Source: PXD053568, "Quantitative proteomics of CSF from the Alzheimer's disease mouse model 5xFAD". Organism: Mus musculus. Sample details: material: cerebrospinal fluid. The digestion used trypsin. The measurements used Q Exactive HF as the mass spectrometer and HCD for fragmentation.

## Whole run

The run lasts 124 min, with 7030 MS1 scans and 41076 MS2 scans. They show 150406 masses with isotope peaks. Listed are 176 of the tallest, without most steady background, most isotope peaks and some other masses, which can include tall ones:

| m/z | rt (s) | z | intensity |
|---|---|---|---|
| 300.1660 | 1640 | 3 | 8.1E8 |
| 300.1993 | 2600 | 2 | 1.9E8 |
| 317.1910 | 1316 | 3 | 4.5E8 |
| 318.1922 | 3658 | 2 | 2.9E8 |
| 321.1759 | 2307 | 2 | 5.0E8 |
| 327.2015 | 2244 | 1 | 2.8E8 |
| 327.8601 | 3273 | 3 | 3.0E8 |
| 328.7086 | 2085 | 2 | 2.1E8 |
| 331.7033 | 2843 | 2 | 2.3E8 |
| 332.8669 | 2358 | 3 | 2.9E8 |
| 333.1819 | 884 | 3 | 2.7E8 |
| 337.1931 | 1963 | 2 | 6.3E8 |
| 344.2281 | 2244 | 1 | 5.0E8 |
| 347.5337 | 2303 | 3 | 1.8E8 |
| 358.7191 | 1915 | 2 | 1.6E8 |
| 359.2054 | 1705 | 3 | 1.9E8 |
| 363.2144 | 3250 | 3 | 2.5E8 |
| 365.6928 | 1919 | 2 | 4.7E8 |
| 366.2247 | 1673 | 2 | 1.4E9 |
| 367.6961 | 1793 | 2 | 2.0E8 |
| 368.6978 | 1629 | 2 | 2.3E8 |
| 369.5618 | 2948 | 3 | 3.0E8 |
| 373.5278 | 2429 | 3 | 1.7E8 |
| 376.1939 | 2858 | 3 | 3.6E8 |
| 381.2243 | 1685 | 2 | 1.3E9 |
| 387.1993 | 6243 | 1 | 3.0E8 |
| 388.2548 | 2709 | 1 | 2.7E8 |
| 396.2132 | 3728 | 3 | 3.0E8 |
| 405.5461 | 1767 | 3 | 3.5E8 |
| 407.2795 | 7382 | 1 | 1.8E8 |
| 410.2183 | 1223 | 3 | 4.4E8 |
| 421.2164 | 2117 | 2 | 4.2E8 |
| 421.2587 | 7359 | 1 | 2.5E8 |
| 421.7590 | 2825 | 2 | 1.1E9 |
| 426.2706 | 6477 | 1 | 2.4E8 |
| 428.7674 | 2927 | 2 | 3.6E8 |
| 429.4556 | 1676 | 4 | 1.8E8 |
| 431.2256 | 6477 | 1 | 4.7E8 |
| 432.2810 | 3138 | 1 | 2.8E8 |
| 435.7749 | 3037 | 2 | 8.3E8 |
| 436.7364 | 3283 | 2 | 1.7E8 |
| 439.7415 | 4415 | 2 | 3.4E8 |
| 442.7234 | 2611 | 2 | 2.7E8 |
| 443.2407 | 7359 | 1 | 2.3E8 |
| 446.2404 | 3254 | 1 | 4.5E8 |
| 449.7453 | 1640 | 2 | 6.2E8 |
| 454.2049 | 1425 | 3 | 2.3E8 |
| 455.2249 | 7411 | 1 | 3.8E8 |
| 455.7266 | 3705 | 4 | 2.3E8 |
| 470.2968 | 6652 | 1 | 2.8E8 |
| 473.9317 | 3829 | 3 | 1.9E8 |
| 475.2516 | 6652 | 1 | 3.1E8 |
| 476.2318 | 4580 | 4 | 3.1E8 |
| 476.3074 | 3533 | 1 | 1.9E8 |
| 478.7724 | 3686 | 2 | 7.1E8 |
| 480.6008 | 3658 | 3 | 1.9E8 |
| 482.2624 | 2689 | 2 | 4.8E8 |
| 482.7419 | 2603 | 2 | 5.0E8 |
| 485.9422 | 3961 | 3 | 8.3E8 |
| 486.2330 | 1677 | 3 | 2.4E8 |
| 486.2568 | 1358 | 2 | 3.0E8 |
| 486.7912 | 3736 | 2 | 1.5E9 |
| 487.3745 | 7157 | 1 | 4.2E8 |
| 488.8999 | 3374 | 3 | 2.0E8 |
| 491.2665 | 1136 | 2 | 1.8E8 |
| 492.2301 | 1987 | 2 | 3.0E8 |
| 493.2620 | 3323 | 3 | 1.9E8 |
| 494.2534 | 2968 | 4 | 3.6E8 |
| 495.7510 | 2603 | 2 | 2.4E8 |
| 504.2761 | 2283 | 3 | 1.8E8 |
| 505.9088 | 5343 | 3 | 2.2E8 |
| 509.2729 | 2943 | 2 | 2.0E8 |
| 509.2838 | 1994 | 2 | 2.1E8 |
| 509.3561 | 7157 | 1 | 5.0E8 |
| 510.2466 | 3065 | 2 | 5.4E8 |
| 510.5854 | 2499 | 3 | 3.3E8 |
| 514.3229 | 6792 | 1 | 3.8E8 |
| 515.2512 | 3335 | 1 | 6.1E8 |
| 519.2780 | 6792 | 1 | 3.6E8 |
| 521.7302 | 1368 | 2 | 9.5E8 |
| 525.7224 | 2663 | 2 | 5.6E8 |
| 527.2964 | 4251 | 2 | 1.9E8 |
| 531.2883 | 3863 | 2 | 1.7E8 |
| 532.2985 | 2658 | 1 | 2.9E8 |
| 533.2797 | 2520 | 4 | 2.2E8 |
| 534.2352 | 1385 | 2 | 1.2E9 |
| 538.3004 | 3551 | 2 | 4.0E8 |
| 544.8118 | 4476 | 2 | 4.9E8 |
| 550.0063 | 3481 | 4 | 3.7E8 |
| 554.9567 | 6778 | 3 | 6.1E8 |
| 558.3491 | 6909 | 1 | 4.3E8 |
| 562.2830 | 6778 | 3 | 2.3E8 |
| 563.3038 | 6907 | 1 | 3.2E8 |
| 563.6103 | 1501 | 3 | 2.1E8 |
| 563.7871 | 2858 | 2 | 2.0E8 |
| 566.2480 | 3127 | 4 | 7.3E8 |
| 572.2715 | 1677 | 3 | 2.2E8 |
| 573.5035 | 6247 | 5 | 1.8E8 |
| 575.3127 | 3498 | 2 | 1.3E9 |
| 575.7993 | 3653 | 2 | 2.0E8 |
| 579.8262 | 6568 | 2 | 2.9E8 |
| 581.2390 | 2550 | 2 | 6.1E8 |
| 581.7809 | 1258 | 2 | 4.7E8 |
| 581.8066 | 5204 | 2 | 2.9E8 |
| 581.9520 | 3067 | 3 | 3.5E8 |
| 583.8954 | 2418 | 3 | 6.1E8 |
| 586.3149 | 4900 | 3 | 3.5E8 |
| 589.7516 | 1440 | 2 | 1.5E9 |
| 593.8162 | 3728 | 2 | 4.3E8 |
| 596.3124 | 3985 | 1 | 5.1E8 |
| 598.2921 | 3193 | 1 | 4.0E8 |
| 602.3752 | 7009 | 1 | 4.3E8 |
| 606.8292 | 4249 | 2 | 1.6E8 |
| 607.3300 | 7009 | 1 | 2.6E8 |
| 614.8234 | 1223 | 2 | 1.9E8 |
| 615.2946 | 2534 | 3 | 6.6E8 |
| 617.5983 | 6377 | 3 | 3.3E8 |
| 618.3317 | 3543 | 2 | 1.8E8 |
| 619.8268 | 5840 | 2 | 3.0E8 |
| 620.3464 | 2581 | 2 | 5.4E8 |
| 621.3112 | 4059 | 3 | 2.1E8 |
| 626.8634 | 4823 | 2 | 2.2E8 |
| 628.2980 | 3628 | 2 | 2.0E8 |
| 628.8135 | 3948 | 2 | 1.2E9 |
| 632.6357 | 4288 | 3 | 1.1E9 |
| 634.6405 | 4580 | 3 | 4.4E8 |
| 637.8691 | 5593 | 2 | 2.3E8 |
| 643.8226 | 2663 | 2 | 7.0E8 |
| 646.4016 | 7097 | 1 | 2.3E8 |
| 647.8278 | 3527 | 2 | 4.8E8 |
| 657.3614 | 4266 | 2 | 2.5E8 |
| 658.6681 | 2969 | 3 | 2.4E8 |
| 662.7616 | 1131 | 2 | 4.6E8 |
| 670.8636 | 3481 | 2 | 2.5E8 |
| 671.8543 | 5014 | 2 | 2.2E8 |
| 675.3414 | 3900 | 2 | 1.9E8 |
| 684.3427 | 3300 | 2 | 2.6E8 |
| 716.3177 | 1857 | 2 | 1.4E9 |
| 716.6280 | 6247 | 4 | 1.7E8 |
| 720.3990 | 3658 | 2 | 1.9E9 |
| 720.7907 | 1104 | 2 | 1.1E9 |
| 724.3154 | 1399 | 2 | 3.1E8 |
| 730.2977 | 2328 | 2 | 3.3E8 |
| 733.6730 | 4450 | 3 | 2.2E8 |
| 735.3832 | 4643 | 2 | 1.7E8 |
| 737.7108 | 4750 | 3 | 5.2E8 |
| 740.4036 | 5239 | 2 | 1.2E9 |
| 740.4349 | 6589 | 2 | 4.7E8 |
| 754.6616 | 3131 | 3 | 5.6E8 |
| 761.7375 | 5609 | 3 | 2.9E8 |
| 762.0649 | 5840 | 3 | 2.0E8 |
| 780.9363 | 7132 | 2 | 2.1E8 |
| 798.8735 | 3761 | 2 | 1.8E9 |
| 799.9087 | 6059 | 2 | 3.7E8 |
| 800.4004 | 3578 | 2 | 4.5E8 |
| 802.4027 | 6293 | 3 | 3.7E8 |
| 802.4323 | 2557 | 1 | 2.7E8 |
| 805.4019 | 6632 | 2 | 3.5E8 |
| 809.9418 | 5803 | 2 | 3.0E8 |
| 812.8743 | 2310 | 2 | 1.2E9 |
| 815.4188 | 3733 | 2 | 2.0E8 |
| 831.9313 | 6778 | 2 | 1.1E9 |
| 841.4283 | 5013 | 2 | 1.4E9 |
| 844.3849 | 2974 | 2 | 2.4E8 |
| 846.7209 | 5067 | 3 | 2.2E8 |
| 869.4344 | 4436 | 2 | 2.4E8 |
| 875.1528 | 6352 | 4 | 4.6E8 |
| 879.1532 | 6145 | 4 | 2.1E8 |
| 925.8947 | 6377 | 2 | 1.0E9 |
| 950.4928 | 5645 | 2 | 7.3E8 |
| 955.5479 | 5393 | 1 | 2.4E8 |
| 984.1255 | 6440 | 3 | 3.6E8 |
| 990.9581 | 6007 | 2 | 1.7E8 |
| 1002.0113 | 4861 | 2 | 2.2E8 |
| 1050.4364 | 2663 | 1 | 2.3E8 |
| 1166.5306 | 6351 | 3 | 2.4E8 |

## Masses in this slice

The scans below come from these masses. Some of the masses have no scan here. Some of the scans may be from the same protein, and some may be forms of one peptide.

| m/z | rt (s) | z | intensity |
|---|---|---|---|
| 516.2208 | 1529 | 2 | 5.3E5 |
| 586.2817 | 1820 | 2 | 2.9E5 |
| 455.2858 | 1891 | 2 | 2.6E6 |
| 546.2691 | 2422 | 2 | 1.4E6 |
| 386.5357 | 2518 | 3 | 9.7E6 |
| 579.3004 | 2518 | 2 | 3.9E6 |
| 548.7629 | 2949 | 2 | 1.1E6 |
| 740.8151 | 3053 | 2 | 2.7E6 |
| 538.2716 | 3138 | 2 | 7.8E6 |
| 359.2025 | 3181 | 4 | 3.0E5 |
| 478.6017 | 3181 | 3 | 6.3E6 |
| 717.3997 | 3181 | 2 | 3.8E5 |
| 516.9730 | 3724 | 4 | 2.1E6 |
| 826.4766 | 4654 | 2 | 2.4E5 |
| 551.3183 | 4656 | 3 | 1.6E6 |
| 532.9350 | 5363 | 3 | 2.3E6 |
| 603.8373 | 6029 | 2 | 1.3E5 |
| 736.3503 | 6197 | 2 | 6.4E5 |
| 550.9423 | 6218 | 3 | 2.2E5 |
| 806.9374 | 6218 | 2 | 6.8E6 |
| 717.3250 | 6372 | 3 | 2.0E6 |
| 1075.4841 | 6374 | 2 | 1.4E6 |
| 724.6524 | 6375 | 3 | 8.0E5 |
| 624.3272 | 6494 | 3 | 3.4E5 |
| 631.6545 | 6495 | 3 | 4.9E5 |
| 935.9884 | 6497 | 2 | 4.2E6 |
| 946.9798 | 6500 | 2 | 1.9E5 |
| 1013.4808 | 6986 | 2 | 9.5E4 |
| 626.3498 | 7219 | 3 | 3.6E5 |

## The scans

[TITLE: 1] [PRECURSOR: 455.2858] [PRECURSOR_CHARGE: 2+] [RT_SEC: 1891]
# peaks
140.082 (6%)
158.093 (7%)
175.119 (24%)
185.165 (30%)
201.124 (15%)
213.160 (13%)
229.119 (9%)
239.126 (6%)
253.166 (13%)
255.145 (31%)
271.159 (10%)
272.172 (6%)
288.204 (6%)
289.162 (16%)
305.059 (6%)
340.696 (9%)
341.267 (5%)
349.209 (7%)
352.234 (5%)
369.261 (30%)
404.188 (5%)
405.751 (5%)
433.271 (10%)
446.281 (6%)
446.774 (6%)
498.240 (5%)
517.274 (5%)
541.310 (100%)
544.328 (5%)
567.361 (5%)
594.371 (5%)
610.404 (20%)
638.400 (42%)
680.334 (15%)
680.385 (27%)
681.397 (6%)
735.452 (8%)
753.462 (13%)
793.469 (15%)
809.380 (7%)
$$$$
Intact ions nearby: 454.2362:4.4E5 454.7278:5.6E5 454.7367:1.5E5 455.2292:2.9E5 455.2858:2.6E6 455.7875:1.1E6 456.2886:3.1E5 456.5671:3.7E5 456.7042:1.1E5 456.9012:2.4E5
ID: RPLISPAR
Confidence in the match: more likely than not
Alternatives: RPLISAPR (less likely)
Two adjacent residues could be the other way round.
Protein: Transmembrane protein 201 (Tmem201, A2A8U2), if the peptide is right
Fragment ions (best match):
m/z 158.093: y1-NH3
m/z 175.119: y1
m/z 446.281: parent-H2O²⁺
m/z 446.774: parent-NH3²⁺
m/z 567.361: b5
m/z 638.400: y6-H2O
m/z 735.452: b7
m/z 753.462: y7

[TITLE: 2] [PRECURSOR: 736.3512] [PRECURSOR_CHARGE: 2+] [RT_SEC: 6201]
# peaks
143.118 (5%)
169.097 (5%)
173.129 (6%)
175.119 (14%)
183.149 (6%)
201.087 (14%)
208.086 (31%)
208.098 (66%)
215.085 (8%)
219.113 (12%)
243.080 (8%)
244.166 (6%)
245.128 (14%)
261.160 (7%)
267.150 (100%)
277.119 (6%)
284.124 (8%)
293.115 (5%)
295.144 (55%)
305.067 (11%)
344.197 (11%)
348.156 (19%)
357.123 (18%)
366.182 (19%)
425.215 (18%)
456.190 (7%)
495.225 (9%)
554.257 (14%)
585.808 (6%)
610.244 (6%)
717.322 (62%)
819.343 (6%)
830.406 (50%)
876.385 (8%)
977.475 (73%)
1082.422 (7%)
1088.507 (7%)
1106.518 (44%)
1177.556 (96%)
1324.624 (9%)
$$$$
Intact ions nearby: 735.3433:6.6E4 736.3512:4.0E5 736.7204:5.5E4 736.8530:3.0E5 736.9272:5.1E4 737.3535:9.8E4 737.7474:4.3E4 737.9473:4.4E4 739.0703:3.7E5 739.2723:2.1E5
ID: FFAEFIYEYSR
Confidence in the match: almost certain
Protein: Afamin (Afm, O89020)
Fragment ions:
m/z 175.119: y1
m/z 201.087: internal-AE
m/z 219.113: internal-FA
m/z 245.128: y2-NH3
m/z 261.160: internal-FI
m/z 267.150: a2
m/z 277.119: internal-EF
m/z 293.115: internal-YE
m/z 295.144: b2
m/z 348.156: internal-FAE
m/z 366.182: b3
m/z 425.215: y3
m/z 495.225: b4
m/z 554.257: y4
m/z 717.322: y5
m/z 830.406: y6
m/z 977.475: y7
m/z 1088.507: y8-H2O
m/z 1106.518: y8
m/z 1177.556: y9
m/z 1324.624: y10

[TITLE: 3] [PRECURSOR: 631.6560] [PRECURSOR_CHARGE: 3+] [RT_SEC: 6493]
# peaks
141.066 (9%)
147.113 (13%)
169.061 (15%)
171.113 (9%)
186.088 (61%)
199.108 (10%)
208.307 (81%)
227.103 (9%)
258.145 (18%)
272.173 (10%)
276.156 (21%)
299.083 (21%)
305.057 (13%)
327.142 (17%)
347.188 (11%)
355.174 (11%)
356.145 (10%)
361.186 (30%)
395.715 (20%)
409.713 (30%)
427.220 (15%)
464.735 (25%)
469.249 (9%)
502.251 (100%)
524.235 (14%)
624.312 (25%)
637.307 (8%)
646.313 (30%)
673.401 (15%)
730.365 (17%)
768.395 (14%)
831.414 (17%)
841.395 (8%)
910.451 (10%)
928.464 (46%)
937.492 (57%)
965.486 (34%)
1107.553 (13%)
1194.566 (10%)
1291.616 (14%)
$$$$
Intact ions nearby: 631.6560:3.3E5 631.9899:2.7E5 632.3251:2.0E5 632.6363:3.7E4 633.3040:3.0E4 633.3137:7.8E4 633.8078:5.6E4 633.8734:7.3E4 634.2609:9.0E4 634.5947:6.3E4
ID: none found

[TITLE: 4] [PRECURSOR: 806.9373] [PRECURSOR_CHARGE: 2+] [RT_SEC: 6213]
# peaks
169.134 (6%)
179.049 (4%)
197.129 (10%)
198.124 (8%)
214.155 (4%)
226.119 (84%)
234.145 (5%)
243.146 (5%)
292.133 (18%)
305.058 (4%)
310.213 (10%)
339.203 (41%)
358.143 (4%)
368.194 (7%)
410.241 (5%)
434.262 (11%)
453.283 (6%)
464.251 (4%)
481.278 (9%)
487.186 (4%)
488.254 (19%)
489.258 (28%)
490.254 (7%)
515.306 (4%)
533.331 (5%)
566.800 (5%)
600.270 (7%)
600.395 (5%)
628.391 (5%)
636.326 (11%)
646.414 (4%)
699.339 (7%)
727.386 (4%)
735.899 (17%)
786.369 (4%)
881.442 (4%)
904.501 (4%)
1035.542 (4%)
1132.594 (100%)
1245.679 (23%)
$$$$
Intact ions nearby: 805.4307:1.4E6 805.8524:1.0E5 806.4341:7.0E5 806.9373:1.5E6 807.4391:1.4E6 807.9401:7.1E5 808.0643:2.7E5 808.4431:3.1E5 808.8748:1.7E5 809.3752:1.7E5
ID: AAPQLPMEELVSLSK
Confidence in the match: almost certain
Protein: Afamin (Afm, O89020)
Fragment ions:
m/z 198.124: internal-PQ-CO
m/z 226.119: internal-PQ
m/z 234.145: y2
m/z 339.203: internal-PQL
m/z 358.143: internal-PME
m/z 368.194: b4
m/z 410.241: internal-APQL
m/z 434.262: y4
m/z 453.283: a5
m/z 464.251: b5-NH3
m/z 481.278: b5
m/z 487.186: internal-PMEE
m/z 533.331: y5
m/z 566.800: y10²⁺
m/z 600.270: internal-PMEEL
m/z 646.414: y6
m/z 699.339: internal-PMEELV
m/z 727.386: y13-NH3²⁺
m/z 735.899: y13²⁺
m/z 904.501: y8
m/z 1035.542: y9
m/z 1132.594: y10
m/z 1245.679: y11

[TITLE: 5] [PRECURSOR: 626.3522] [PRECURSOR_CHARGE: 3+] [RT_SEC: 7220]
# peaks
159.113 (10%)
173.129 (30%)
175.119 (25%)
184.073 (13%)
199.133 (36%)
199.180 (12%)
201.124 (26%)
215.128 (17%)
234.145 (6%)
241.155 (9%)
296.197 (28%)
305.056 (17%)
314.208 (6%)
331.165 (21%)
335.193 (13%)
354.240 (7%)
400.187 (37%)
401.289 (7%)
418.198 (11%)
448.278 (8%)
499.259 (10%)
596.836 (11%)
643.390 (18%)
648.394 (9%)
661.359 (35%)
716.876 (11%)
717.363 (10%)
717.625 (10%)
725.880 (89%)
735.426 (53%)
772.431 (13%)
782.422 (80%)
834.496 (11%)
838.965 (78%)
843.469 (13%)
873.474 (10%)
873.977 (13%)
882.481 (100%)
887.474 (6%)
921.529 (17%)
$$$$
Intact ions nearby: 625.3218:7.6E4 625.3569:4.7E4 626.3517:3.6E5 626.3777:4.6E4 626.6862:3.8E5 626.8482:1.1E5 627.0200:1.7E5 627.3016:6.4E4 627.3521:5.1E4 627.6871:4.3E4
ID: LSLLEELTLAENQLLR with a sodium ion in place of a proton (+21.982 Da); the site is not settled
Confidence in the match: highly likely
Protein: Mimecan (Ogn, Q62000)
Fragment ions:
m/z 173.129: a2
m/z 175.119: y1
m/z 201.124: b2
m/z 296.197: b3-H2O
m/z 314.208: b3
m/z 401.289: y3
m/z 643.390: y5
m/z 661.359: y11²⁺
m/z 716.876: y12-H2O²⁺
m/z 717.363: y12-NH3²⁺
m/z 725.880: y12²⁺
m/z 772.431: y6
m/z 782.422: y13²⁺
m/z 838.965: y14²⁺
m/z 843.469: y7
m/z 873.474: y15-H2O²⁺
m/z 873.977: y15-H2O²⁺ iso1
m/z 882.481: y15²⁺

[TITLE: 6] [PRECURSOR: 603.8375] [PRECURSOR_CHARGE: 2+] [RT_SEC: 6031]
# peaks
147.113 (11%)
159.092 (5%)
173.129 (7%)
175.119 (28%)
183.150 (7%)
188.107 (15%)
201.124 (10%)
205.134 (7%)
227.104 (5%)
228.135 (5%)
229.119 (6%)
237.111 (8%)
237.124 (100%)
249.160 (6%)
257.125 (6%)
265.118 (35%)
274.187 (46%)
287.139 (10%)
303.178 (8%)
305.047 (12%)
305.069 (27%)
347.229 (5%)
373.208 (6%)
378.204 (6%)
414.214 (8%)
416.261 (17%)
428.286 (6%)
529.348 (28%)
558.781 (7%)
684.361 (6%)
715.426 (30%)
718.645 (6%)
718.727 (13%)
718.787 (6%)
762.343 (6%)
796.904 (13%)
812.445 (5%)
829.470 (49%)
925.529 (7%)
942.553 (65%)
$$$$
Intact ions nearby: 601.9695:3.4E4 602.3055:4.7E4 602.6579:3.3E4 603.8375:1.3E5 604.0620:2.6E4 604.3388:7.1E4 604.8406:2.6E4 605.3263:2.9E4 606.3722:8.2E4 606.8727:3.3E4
ID: TYLNWLLQR
Confidence in the match: almost certain
Protein: Igk protein (Igk, Q58EU8)
Fragment ions:
m/z 159.092: immonium W
m/z 175.119: y1
m/z 228.135: internal-LN
m/z 237.124: a2
m/z 265.118: b2
m/z 303.178: y2
m/z 378.204: b3
m/z 414.214: internal-LNW
m/z 416.261: y3
m/z 529.348: y4
m/z 715.426: y5
m/z 812.445: y6-NH3
m/z 829.470: y6
m/z 925.529: y7-NH3
m/z 942.553: y7

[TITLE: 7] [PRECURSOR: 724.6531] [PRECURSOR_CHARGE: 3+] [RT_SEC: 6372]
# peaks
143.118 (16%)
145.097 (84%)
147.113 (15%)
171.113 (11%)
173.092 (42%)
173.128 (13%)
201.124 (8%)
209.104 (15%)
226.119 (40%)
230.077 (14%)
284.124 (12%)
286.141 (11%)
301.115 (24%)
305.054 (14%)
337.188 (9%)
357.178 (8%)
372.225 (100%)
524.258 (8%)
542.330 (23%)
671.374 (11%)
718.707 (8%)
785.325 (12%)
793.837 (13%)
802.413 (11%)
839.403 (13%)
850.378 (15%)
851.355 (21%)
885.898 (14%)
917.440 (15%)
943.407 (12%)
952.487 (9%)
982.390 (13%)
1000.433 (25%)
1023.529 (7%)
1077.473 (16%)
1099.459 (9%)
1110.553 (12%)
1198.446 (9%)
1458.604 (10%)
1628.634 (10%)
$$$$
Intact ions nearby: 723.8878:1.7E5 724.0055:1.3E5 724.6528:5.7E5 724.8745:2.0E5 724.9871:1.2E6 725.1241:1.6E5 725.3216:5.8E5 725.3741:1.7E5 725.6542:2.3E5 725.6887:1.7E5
ID: TANDAIQDMLC(cam)DMEGLPQK plus a sodium ion in place of a proton (+21.982 Da), site not determined
Confidence in the match: highly likely
Protein: Afamin (Afm, O89020)
Fragment ions:
m/z 143.118: internal-GL-CO
m/z 145.097: a2
m/z 147.113: y1
m/z 171.113: internal-GL
m/z 173.092: b2
m/z 226.119: internal-PQ
m/z 230.077: internal-ND
m/z 301.115: internal-AND
m/z 372.225: y3
m/z 542.330: y5
m/z 671.374: y6
m/z 785.325: y13-NH3²⁺
m/z 793.837: y13²⁺
m/z 802.413: y7
m/z 850.378: y14²⁺
m/z 851.355: b8
m/z 885.898: y15²⁺
m/z 917.440: y8
m/z 943.407: y16²⁺
m/z 982.390: b9
m/z 1000.433: y17²⁺
m/z 1077.473: y9
m/z 1458.604: y12

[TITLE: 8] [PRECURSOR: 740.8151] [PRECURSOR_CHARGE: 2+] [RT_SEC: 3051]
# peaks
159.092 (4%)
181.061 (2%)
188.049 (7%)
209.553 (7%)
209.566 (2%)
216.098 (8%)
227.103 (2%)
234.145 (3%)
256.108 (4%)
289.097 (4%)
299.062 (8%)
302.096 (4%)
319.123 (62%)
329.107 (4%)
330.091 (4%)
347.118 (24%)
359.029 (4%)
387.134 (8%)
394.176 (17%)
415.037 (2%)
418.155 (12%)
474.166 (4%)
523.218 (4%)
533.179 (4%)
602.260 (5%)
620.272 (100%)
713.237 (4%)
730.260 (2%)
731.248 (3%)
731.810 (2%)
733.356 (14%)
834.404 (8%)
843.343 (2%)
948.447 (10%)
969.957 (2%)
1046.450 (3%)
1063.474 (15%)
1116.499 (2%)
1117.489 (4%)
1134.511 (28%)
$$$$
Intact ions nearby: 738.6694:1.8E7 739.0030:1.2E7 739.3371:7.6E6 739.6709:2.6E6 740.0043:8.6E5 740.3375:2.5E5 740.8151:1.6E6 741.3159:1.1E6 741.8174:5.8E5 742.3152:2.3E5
ID: C(cam)WADNTLPEC(cam)SK
Confidence in the match: almost certain
Protein: Afamin (Afm, O89020)
Fragment ions:
m/z 159.092: immonium W
m/z 216.098: internal-NT
m/z 227.103: internal-PE
m/z 234.145: y2
m/z 319.123: a2
m/z 329.107: b2-H2O
m/z 347.118: b2
m/z 387.134: internal-PEC(cam)
m/z 394.176: y3
m/z 418.155: b3
m/z 474.166: internal-PEC(cam)S
m/z 523.218: y4
m/z 533.179: b4
m/z 602.260: y5-H2O
m/z 620.272: y5
m/z 730.260: b6-H2O
m/z 731.248: b6-NH3
m/z 731.810: parent-H2O²⁺
m/z 733.356: y6
m/z 834.404: y7
m/z 843.343: b7-H2O
m/z 948.447: y8
m/z 1046.450: y9-NH3
m/z 1063.474: y9
m/z 1116.499: y10-H2O
m/z 1117.489: y10-NH3
m/z 1134.511: y10

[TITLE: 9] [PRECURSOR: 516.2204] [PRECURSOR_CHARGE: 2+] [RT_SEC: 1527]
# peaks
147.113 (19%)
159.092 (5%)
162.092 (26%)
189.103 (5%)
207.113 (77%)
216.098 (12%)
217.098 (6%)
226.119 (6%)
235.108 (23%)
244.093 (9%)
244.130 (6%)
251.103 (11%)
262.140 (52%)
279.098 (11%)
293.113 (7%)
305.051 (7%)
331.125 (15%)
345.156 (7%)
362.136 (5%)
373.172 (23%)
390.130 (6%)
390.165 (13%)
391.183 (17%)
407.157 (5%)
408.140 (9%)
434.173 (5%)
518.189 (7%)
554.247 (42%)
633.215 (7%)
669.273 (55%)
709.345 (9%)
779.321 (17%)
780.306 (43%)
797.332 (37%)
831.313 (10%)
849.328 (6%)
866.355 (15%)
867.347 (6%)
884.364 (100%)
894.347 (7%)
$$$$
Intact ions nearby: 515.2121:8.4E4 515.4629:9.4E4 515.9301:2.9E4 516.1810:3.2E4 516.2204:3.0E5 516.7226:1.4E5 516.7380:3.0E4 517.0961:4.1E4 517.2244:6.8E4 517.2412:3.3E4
ID: FSQDYEDK
Confidence in the match: almost certain
Protein: Mimecan (Ogn, Q62000)
Fragment ions:
m/z 147.113: y1
m/z 207.113: a2
m/z 216.098: internal-SQ
m/z 217.098: b2-H2O
m/z 235.108: b2
m/z 244.093: internal-QD
m/z 244.130: y2-H2O
m/z 251.103: internal-DY-CO
m/z 262.140: y2
m/z 279.098: internal-DY
m/z 293.113: internal-YE
m/z 331.125: internal-SQD
m/z 345.156: b3-H2O
m/z 373.172: y3-H2O
m/z 390.130: internal-DYE-H2O
m/z 390.165: y6-H2O²⁺
m/z 391.183: y3
m/z 407.157: internal-QDY
m/z 408.140: internal-DYE
m/z 434.173: y7-NH3²⁺
m/z 554.247: y4
m/z 669.273: y5
m/z 779.321: y6-H2O
m/z 780.306: y6-NH3
m/z 797.332: y6
m/z 866.355: y7-H2O
m/z 884.364: y7

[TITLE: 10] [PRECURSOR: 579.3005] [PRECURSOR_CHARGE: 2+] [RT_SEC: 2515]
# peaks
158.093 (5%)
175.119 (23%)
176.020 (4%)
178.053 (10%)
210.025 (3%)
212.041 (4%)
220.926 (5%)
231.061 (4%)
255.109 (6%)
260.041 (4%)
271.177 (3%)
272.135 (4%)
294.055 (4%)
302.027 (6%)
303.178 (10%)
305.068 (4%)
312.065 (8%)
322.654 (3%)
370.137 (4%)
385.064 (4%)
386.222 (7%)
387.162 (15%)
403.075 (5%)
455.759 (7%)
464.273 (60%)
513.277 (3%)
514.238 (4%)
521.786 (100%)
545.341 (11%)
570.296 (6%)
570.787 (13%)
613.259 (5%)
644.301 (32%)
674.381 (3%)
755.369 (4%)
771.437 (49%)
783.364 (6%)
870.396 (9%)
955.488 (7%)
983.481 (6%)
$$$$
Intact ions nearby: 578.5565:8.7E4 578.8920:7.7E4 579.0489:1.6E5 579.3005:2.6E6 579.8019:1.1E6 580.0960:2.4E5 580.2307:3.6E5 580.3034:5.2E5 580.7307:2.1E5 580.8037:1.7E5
ID: DDRPEGLSLR
Confidence in the match: almost certain
Protein: Afamin (Afm, O89020)
Fragment ions:
m/z 158.093: y1-NH3
m/z 175.119: y1
m/z 231.061: b2
m/z 271.177: y2-NH3
m/z 272.135: internal-DR
m/z 370.137: b3-NH3
m/z 386.222: y7²⁺
m/z 387.162: b3
m/z 455.759: y8-NH3²⁺
m/z 464.273: y8²⁺
m/z 513.277: y9-NH3²⁺
m/z 521.786: y9²⁺
m/z 545.341: y5
m/z 570.296: parent-H2O²⁺
m/z 570.787: parent-NH3²⁺
m/z 613.259: b5
m/z 674.381: y6
m/z 755.369: a7
m/z 771.437: y7
m/z 783.364: b7
m/z 870.396: b8
m/z 955.488: a9
m/z 983.481: b9

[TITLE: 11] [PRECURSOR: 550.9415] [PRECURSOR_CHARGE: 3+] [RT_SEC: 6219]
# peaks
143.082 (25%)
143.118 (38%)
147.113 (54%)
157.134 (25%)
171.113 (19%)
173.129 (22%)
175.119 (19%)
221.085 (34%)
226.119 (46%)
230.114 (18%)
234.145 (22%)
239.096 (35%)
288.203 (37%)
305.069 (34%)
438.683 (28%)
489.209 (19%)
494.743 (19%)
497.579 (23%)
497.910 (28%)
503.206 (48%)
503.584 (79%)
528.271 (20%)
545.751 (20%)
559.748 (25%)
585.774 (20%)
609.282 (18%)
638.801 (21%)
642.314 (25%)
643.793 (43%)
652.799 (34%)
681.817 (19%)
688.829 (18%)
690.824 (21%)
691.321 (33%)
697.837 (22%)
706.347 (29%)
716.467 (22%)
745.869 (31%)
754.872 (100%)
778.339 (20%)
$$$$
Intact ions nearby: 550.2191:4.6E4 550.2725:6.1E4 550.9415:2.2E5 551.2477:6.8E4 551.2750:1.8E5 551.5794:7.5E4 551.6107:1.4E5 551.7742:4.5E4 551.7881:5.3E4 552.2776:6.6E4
ID: AAPQLPMEELVSLSK, carrying a calcium ion in place of two protons (+37.947 Da) at an undetermined site
Confidence in the match: about even
Protein: Afamin (Afm, O89020), if the peptide is right
Fragment ions:
m/z 143.082: b2
m/z 147.113: y1
m/z 234.145: y2
m/z 503.584: y13³⁺
m/z 585.774: y10²⁺
m/z 642.314: y11²⁺
m/z 697.837: y12-NH3²⁺
m/z 706.347: y12²⁺
m/z 745.869: y13-H2O²⁺
m/z 754.872: y13²⁺

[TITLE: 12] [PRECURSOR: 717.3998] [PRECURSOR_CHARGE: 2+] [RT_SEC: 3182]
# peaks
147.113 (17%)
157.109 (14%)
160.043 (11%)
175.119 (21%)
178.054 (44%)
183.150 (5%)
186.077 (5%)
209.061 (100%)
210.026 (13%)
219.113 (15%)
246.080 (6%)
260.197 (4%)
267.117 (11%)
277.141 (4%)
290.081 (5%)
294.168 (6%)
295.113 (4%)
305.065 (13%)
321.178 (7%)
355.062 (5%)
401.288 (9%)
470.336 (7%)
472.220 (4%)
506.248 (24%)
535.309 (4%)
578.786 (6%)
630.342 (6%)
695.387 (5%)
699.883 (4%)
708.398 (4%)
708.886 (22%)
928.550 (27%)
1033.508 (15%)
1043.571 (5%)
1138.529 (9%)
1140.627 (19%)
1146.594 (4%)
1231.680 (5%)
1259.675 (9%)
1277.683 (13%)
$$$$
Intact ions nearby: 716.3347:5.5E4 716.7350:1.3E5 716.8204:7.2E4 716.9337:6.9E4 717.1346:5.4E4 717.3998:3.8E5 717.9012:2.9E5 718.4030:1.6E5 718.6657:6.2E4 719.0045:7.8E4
ID: RHPDLSTPELLR
Confidence in the match: almost certain
Protein: Afamin (Afm, O89020)
Fragment ions:
m/z 157.109: y1-H2O
m/z 175.119: y1
m/z 277.141: b2-NH3
m/z 294.168: b2
m/z 401.288: y3
m/z 506.248: b4
m/z 630.342: b11²⁺
m/z 708.398: parent-H2O²⁺
m/z 708.886: parent-NH3²⁺
m/z 928.550: y8
m/z 1033.508: b9
m/z 1043.571: y9
m/z 1140.627: y10
m/z 1146.594: b10
m/z 1231.680: a11
m/z 1259.675: b11
m/z 1277.683: y11

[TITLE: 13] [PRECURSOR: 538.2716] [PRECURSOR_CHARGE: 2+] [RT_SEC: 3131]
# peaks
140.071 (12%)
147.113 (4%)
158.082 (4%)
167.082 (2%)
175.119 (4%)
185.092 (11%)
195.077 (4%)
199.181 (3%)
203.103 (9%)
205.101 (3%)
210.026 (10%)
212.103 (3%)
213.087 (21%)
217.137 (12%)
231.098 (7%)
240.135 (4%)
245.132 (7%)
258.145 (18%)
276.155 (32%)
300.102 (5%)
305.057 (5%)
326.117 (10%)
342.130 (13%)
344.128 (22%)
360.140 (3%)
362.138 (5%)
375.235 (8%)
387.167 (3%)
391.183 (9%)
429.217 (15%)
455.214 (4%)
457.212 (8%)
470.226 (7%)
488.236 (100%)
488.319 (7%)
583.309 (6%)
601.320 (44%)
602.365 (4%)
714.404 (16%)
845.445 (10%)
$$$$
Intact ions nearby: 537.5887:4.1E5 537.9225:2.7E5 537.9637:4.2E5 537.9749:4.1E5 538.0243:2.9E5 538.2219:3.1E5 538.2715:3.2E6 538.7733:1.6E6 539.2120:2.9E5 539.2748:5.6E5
ID: ETMIIPDEK
Confidence in the match: almost certain
Protein: Mimecan (Ogn, Q62000)
Fragment ions:
m/z 147.113: y1
m/z 203.103: a2
m/z 213.087: b2-H2O
m/z 217.137: internal-MI-CO
m/z 231.098: b2
m/z 245.132: internal-MI
m/z 258.145: y2-H2O
m/z 276.155: y2
m/z 342.130: internal-PDE
m/z 344.128: b3-H2O
m/z 362.138: b3
m/z 391.183: y3
m/z 455.214: internal-IPDE
m/z 457.212: b4-H2O
m/z 470.226: y4-H2O
m/z 488.236: y4
m/z 583.309: y5-H2O
m/z 601.320: y5
m/z 714.404: y6
m/z 845.445: y7

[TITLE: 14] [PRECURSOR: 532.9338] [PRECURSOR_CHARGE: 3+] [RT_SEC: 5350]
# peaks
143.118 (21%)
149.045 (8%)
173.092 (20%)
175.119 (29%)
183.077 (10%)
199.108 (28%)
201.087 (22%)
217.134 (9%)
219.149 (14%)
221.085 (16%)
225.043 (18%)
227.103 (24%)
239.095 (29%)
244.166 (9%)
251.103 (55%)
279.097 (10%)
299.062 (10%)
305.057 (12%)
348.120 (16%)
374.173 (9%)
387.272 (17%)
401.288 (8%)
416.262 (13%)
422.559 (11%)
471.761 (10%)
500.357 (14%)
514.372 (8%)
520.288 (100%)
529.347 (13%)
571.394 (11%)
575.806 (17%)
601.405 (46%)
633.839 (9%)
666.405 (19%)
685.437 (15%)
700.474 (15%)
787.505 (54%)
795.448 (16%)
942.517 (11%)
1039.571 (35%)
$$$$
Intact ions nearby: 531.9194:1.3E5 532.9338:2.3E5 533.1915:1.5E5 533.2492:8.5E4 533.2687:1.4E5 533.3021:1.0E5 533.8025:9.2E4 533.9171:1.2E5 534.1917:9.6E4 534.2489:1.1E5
ID: EAMPEPFEHLLQR
Confidence in the match: almost certain
Protein: Protachykinin-1 (Tac1, P41539)
Fragment ions:
m/z 173.092: a2
m/z 175.119: y1
m/z 183.077: b2-H2O
m/z 201.087: b2
m/z 374.173: internal-EPF
m/z 416.262: y3
m/z 422.559: y10³⁺
m/z 471.761: y7²⁺
m/z 520.288: y8²⁺
m/z 529.347: y4
m/z 575.806: y9-H2O²⁺
m/z 666.405: y5
m/z 795.448: y6
m/z 942.517: y7
m/z 1039.571: y8

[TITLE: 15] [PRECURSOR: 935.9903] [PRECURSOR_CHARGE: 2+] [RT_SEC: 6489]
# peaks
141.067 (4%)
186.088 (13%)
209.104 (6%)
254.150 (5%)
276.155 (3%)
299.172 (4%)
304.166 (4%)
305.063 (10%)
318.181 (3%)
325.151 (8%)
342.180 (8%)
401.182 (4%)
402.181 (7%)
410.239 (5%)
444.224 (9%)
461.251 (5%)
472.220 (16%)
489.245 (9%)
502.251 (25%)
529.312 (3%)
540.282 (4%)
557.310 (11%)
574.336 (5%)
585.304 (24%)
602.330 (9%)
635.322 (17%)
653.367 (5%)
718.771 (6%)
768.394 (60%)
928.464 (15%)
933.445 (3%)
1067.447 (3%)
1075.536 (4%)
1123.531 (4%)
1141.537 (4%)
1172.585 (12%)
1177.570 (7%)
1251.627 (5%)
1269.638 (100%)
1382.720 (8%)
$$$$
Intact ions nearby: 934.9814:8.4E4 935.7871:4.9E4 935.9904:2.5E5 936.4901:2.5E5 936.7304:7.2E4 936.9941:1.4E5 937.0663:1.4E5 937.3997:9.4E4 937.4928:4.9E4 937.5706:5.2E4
ID: ANVGFLPPFPTLDPEEK
Confidence in the match: highly likely
Protein: Afamin (Afm, O89020)
Fragment ions:
m/z 186.088: b2
m/z 276.155: y2
m/z 304.166: internal-VGF
m/z 318.181: internal-GFL
m/z 325.151: b4-NH3
m/z 342.180: b4
m/z 461.251: a5
m/z 472.220: b5-NH3
m/z 489.245: b5
m/z 502.251: y4
m/z 540.282: internal-PPFPT
m/z 574.336: a6
m/z 585.304: b6-NH3
m/z 602.330: b6
m/z 635.322: y11²⁺
m/z 653.367: internal-PPFPTL
m/z 928.464: y8
m/z 1075.536: y9
m/z 1172.585: y10
m/z 1251.627: y11-H2O
m/z 1269.638: y11
m/z 1382.720: y12

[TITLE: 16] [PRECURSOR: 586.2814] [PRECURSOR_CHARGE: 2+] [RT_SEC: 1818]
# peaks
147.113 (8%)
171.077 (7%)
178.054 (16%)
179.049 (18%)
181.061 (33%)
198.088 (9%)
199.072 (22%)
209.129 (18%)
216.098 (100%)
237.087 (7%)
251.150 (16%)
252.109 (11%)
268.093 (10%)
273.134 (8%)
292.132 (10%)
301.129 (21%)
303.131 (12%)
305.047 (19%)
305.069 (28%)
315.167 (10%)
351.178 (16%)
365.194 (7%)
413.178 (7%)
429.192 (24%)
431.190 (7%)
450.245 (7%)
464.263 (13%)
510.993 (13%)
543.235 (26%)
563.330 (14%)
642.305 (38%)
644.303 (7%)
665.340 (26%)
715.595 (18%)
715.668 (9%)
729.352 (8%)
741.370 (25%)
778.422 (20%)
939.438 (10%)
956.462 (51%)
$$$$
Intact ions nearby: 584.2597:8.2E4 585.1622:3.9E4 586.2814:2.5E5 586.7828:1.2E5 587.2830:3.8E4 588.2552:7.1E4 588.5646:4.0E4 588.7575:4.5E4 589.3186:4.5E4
ID: SQSQVVNHIC(cam)
Confidence in the match: almost certain
Protein: Afamin (Afm, O89020)
Fragment ions:
m/z 179.049: y1
m/z 198.088: b2-H2O
m/z 199.072: b2-NH3
m/z 216.098: b2
m/z 251.150: internal-HI
m/z 252.109: internal-NH
m/z 292.132: y2
m/z 303.131: b3
m/z 315.167: internal-SQV
m/z 351.178: internal-VNH
m/z 365.194: internal-NHI
m/z 413.178: b4-H2O
m/z 429.192: y3
m/z 431.190: b4
m/z 450.245: internal-VVNH
m/z 464.263: internal-VNHI
m/z 543.235: y4
m/z 642.305: y5
m/z 741.370: y6
m/z 939.438: y8-NH3
m/z 956.462: y8

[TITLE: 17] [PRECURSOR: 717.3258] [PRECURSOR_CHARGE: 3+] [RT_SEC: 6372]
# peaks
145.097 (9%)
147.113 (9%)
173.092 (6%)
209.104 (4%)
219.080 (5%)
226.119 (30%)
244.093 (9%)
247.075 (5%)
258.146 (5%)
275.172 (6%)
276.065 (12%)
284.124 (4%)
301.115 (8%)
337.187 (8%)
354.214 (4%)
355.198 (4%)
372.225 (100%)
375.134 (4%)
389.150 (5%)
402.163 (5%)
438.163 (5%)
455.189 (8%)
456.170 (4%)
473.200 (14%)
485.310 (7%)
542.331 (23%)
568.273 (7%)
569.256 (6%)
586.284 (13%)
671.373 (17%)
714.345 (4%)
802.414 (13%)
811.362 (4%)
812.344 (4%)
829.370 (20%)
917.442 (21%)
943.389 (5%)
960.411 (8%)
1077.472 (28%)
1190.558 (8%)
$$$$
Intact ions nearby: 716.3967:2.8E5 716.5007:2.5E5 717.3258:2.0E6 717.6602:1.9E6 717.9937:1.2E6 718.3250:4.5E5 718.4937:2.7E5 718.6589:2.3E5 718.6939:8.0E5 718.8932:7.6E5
Against scan 7, this peptide measures about 21.98 Da lighter. Recurring here: that scan's b2, y1, y3, y5, y6, y7, y8 and y9. Moved by the same mass: scan 7's b8 to 829.370, b9 to 960.411.
ID: TANDAIQDMLC(cam)DMEGLPQK
Confidence in the match: almost certain
Protein: Afamin (Afm, O89020)
Fragment ions:
m/z 145.097: a2
m/z 147.113: y1
m/z 173.092: b2
m/z 219.080: internal-DM-CO
m/z 226.119: internal-PQ
m/z 244.093: internal-QD
m/z 247.075: internal-DM
m/z 258.146: y2-NH3
m/z 275.172: y2
m/z 276.065: internal-C(cam)D
m/z 301.115: internal-AND
m/z 354.214: y3-H2O
m/z 355.198: y3-NH3
m/z 372.225: y3
m/z 375.134: internal-QDM
m/z 389.150: internal-LC(cam)D
m/z 402.163: b4
m/z 455.189: b5-H2O
m/z 456.170: b5-NH3
m/z 473.200: b5
m/z 485.310: y4
m/z 542.331: y5
m/z 568.273: b6-H2O
m/z 569.256: b6-NH3
m/z 586.284: b6
m/z 671.373: y6
m/z 714.345: b7
m/z 802.414: y7
m/z 811.362: b8-H2O
m/z 812.344: b8-NH3
m/z 829.370: b8
m/z 917.442: y8
m/z 943.389: b9-NH3
m/z 960.411: b9
m/z 1077.472: y9
m/z 1190.558: y10

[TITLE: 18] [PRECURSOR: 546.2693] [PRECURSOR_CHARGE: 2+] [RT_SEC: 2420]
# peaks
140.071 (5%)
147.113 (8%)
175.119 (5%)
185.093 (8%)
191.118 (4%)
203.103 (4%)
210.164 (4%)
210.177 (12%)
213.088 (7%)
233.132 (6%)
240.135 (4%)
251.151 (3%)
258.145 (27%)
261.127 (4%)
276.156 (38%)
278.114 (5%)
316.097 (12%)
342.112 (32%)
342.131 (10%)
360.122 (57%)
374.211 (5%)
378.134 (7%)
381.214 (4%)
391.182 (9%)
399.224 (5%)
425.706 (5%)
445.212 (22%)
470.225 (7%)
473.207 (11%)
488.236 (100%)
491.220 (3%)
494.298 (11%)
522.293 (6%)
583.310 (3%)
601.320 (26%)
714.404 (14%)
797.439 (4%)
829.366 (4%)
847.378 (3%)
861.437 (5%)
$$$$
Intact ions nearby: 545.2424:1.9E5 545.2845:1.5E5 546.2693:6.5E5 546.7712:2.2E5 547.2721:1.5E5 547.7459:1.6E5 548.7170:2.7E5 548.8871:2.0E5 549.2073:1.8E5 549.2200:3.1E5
Against scan 13, the neutral mass is about 16.00 Da heavier. The peaks in common include that scan's y1, y2, y3, y4, y5 and y6. Shifted by that mass: that scan's b3 to 378.134, y7 to 861.437.
ID: ETM(ox)IIPDEK
Confidence in the match: almost certain
Protein: Mimecan (Ogn, Q62000)
Fragment ions:
m/z 147.113: y1
m/z 203.103: a2
m/z 213.088: b2-H2O
m/z 233.132: internal-M(ox)I-CO
m/z 258.145: y2-H2O
m/z 261.127: internal-M(ox)I
m/z 276.156: y2
m/z 342.131: internal-PDE
m/z 360.122: b3-H2O
m/z 374.211: internal-M(ox)II
m/z 378.134: b3
m/z 391.182: y3
m/z 470.225: y4-H2O
m/z 473.207: b4-H2O
m/z 488.236: y4
m/z 491.220: b4
m/z 583.310: y5-H2O
m/z 601.320: y5
m/z 714.404: y6
m/z 797.439: y7-CH4SO
m/z 861.437: y7

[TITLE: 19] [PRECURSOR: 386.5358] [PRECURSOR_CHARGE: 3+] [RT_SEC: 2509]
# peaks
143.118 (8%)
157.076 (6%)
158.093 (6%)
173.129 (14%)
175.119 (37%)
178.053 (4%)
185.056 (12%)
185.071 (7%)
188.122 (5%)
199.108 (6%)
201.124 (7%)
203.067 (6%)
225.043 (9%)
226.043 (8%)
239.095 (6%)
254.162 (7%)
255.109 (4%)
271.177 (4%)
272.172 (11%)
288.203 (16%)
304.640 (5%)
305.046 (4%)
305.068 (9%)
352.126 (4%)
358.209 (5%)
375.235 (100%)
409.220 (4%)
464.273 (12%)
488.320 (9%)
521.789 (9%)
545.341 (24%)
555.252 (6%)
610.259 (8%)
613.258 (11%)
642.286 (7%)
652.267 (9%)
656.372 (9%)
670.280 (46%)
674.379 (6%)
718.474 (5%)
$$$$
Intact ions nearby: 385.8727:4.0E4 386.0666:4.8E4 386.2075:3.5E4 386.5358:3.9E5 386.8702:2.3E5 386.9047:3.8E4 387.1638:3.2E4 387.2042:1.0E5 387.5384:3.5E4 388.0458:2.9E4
The same neutral mass as scan 10, at another charge and at about the same time. Shared peaks include that scan's b5, y1, y5, y6, y8²⁺ and y9²⁺.
ID: DDRPEGLSLR
Confidence in the match: almost certain
Protein: Afamin (Afm, O89020)
Fragment ions:
m/z 158.093: y1-NH3
m/z 173.129: internal-LS-CO
m/z 175.119: y1
m/z 188.122: y3²⁺
m/z 201.124: internal-LS
m/z 203.067: a2
m/z 254.162: internal-RP
m/z 271.177: y2-NH3
m/z 288.203: y2
m/z 358.209: y3-NH3
m/z 375.235: y3
m/z 464.273: y8²⁺
m/z 488.320: y4
m/z 521.789: y9²⁺
m/z 545.341: y5
m/z 613.258: b5
m/z 642.286: a6
m/z 652.267: b6-H2O
m/z 656.372: y6-H2O
m/z 670.280: b6
m/z 674.379: y6

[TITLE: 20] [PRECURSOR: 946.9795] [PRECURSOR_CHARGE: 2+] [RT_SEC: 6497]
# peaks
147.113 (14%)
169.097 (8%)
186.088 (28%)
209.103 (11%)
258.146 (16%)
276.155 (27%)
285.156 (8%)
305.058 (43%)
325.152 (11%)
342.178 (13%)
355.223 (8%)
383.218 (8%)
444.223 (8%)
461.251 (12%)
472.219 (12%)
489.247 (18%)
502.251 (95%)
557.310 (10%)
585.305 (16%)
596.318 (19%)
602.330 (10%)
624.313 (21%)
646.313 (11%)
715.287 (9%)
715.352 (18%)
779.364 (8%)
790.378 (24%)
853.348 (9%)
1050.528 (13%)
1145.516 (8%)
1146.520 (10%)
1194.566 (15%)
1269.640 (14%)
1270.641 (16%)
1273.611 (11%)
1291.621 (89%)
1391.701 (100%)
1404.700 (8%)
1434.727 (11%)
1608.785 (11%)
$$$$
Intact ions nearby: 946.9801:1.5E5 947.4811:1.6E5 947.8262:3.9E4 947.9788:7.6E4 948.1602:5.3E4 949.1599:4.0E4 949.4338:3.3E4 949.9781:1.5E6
Relative to scan 15, the neutral mass is about 21.98 Da heavier. The peaks in common include scan 15's b2, b4, b5, b6, y2 and y4. Shifted by that mass, divided by the ion's charge: scan 15's y10 to 1194.566, y11 to 1291.621, y11²⁺ to 646.313, y12 to 1404.700.
ID: ANVGFLPPFPTLDPEEK with a sodium ion in place of a proton (+21.982 Da) (unlocalised)
Confidence in the match: highly likely
Protein: Afamin (Afm, O89020)
Fragment ions:
m/z 147.113: y1
m/z 186.088: b2
m/z 258.146: y2-H2O
m/z 276.155: y2
m/z 285.156: b3
m/z 325.152: b4-NH3
m/z 342.178: b4
m/z 461.251: a5
m/z 472.219: b5-NH3
m/z 489.247: b5
m/z 502.251: y4
m/z 585.305: b6-NH3
m/z 602.330: b6
m/z 646.313: y11²⁺
m/z 1194.566: y10
m/z 1273.611: y11-H2O
m/z 1291.621: y11
m/z 1391.701: b13
m/z 1404.700: y12
m/z 1608.785: y14

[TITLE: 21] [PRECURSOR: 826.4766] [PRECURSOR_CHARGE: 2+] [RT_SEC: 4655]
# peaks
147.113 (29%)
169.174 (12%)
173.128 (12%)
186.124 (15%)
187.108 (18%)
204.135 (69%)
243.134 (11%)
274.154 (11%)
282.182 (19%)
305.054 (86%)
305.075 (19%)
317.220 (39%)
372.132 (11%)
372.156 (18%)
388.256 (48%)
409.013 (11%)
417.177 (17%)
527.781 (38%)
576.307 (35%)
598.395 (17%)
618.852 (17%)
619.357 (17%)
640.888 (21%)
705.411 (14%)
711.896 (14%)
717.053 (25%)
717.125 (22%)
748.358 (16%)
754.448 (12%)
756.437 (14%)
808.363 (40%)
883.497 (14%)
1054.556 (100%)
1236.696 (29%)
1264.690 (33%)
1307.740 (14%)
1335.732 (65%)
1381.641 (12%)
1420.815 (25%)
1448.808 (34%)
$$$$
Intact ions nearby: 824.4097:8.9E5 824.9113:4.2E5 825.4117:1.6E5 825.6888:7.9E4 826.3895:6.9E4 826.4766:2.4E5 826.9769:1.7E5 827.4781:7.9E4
ID: IEEIRLEGNPIALGK
Confidence in the match: almost certain
Protein: Mimecan (Ogn, Q62000)
Fragment ions:
m/z 147.113: y1
m/z 186.124: y2-H2O
m/z 187.108: y2-NH3
m/z 204.135: y2
m/z 243.134: b2
m/z 282.182: internal-PIA
m/z 317.220: y3
m/z 388.256: y4
m/z 527.781: b9²⁺
m/z 576.307: b10²⁺
m/z 598.395: y6
m/z 640.888: y12²⁺
m/z 705.411: y13²⁺
m/z 754.448: b6
m/z 883.497: b7
m/z 1054.556: b9
m/z 1236.696: a11
m/z 1264.690: b11
m/z 1307.740: a12
m/z 1335.732: b12
m/z 1420.815: a13
m/z 1448.808: b13

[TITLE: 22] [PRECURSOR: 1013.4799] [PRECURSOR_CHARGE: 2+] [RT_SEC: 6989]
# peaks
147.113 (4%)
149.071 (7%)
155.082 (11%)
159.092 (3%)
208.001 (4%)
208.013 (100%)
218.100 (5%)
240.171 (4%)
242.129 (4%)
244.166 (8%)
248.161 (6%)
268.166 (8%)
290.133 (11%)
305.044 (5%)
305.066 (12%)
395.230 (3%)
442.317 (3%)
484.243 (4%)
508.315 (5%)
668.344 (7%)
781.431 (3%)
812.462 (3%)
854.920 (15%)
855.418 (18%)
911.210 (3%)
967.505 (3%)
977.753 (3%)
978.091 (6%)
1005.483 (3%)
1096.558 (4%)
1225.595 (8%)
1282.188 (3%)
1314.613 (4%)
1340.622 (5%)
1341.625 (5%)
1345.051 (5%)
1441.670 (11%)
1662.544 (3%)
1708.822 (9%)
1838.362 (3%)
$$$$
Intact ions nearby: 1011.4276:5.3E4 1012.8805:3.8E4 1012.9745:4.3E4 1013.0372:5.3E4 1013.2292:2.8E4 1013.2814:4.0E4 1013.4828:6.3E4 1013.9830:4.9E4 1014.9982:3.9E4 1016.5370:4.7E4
ID: WMPGITDEEWLC(cam)LFTK
Confidence in the match: almost certain
Protein: Afamin (Afm, O89020)
Fragment ions:
m/z 147.113: y1
m/z 159.092: immonium W
m/z 248.161: y2
m/z 268.166: internal-PGI
m/z 290.133: a2
m/z 395.230: y3
m/z 484.243: internal-PGITD
m/z 508.315: y4
m/z 668.344: y5
m/z 781.431: y6
m/z 854.920: y14²⁺
m/z 855.418: y14²⁺ iso1
m/z 967.505: y7
m/z 1096.558: y8
m/z 1225.595: y9
m/z 1340.622: y10
m/z 1341.625: y10 iso1
m/z 1441.670: y11
m/z 1708.822: y14

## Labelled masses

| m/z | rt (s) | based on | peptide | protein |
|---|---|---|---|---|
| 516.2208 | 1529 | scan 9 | FSQDYEDK | Ogn |
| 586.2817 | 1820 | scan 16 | SQSQVVNHIC(cam) | Afm |
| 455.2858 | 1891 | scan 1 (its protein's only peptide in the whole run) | RPLISPAR (uncertain) | Tmem201, if the peptide is right (rests on one peptide) |
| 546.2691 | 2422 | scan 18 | ETM(ox)IIPDEK | Ogn |
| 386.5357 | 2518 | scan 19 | DDRPEGLSLR | Afm |
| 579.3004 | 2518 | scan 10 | DDRPEGLSLR | Afm |
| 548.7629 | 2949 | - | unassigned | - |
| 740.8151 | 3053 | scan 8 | C(cam)WADNTLPEC(cam)SK | Afm |
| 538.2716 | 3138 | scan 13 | ETMIIPDEK | Ogn |
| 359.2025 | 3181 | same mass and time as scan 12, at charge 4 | RHPDLSTPELLR | Afm |
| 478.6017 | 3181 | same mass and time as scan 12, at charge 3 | RHPDLSTPELLR | Afm |
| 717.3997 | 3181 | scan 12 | RHPDLSTPELLR | Afm |
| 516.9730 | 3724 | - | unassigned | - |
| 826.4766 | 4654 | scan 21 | IEEIRLEGNPIALGK | Ogn |
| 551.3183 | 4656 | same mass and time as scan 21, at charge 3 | IEEIRLEGNPIALGK | Ogn |
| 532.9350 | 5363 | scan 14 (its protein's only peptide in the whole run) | EAMPEPFEHLLQR | Tac1 (rests on one peptide) |
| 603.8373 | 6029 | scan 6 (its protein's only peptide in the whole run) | TYLNWLLQR | Igk (rests on one peptide) |
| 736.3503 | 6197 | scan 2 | FFAEFIYEYSR | Afm |
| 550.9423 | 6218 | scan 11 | AAPQLPMEELVSLSK and a calcium ion in place of two protons (+37.947 Da), position not fixed by the fragments (only a guess) | Afm, if the peptide is right |
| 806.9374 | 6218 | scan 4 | AAPQLPMEELVSLSK | Afm |
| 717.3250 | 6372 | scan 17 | TANDAIQDMLC(cam)DMEGLPQK | Afm |
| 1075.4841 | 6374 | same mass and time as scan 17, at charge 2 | TANDAIQDMLC(cam)DMEGLPQK | Afm |
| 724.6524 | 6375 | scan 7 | TANDAIQDMLC(cam)DMEGLPQK + a sodium ion in place of a proton (+21.982 Da) (site open) | Afm |
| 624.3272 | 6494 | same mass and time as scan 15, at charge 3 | ANVGFLPPFPTLDPEEK | Afm |
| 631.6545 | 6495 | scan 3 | unassigned | - |
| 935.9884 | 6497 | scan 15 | ANVGFLPPFPTLDPEEK | Afm |
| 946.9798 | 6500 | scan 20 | ANVGFLPPFPTLDPEEK with a sodium ion in place of a proton (+21.982 Da); the site is not settled | Afm |
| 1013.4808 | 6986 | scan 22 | WMPGITDEEWLC(cam)LFTK | Afm |
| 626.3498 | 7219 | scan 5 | LSLLEELTLAENQLLR plus a sodium ion in place of a proton (+21.982 Da), site not determined | Ogn |

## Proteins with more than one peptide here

- Scans 2, 4, 7, 8, 10, 12, 15, 16, 17, 19, 20 and 22: 9 peptides of Afamin (Afm, O89020). These scans cover residues 77-107, 131-147, 280-289, 320-329, 350-372, 438-452 and 557-572 of its 608 residues. Scan 11 may belong here too.
- Scans 5, 9, 13, 18 and 21: 4 peptides of Mimecan (Ogn, Q62000). These scans cover residues 43-50, 61-69, 166-181 and 267-281 of its 298 residues.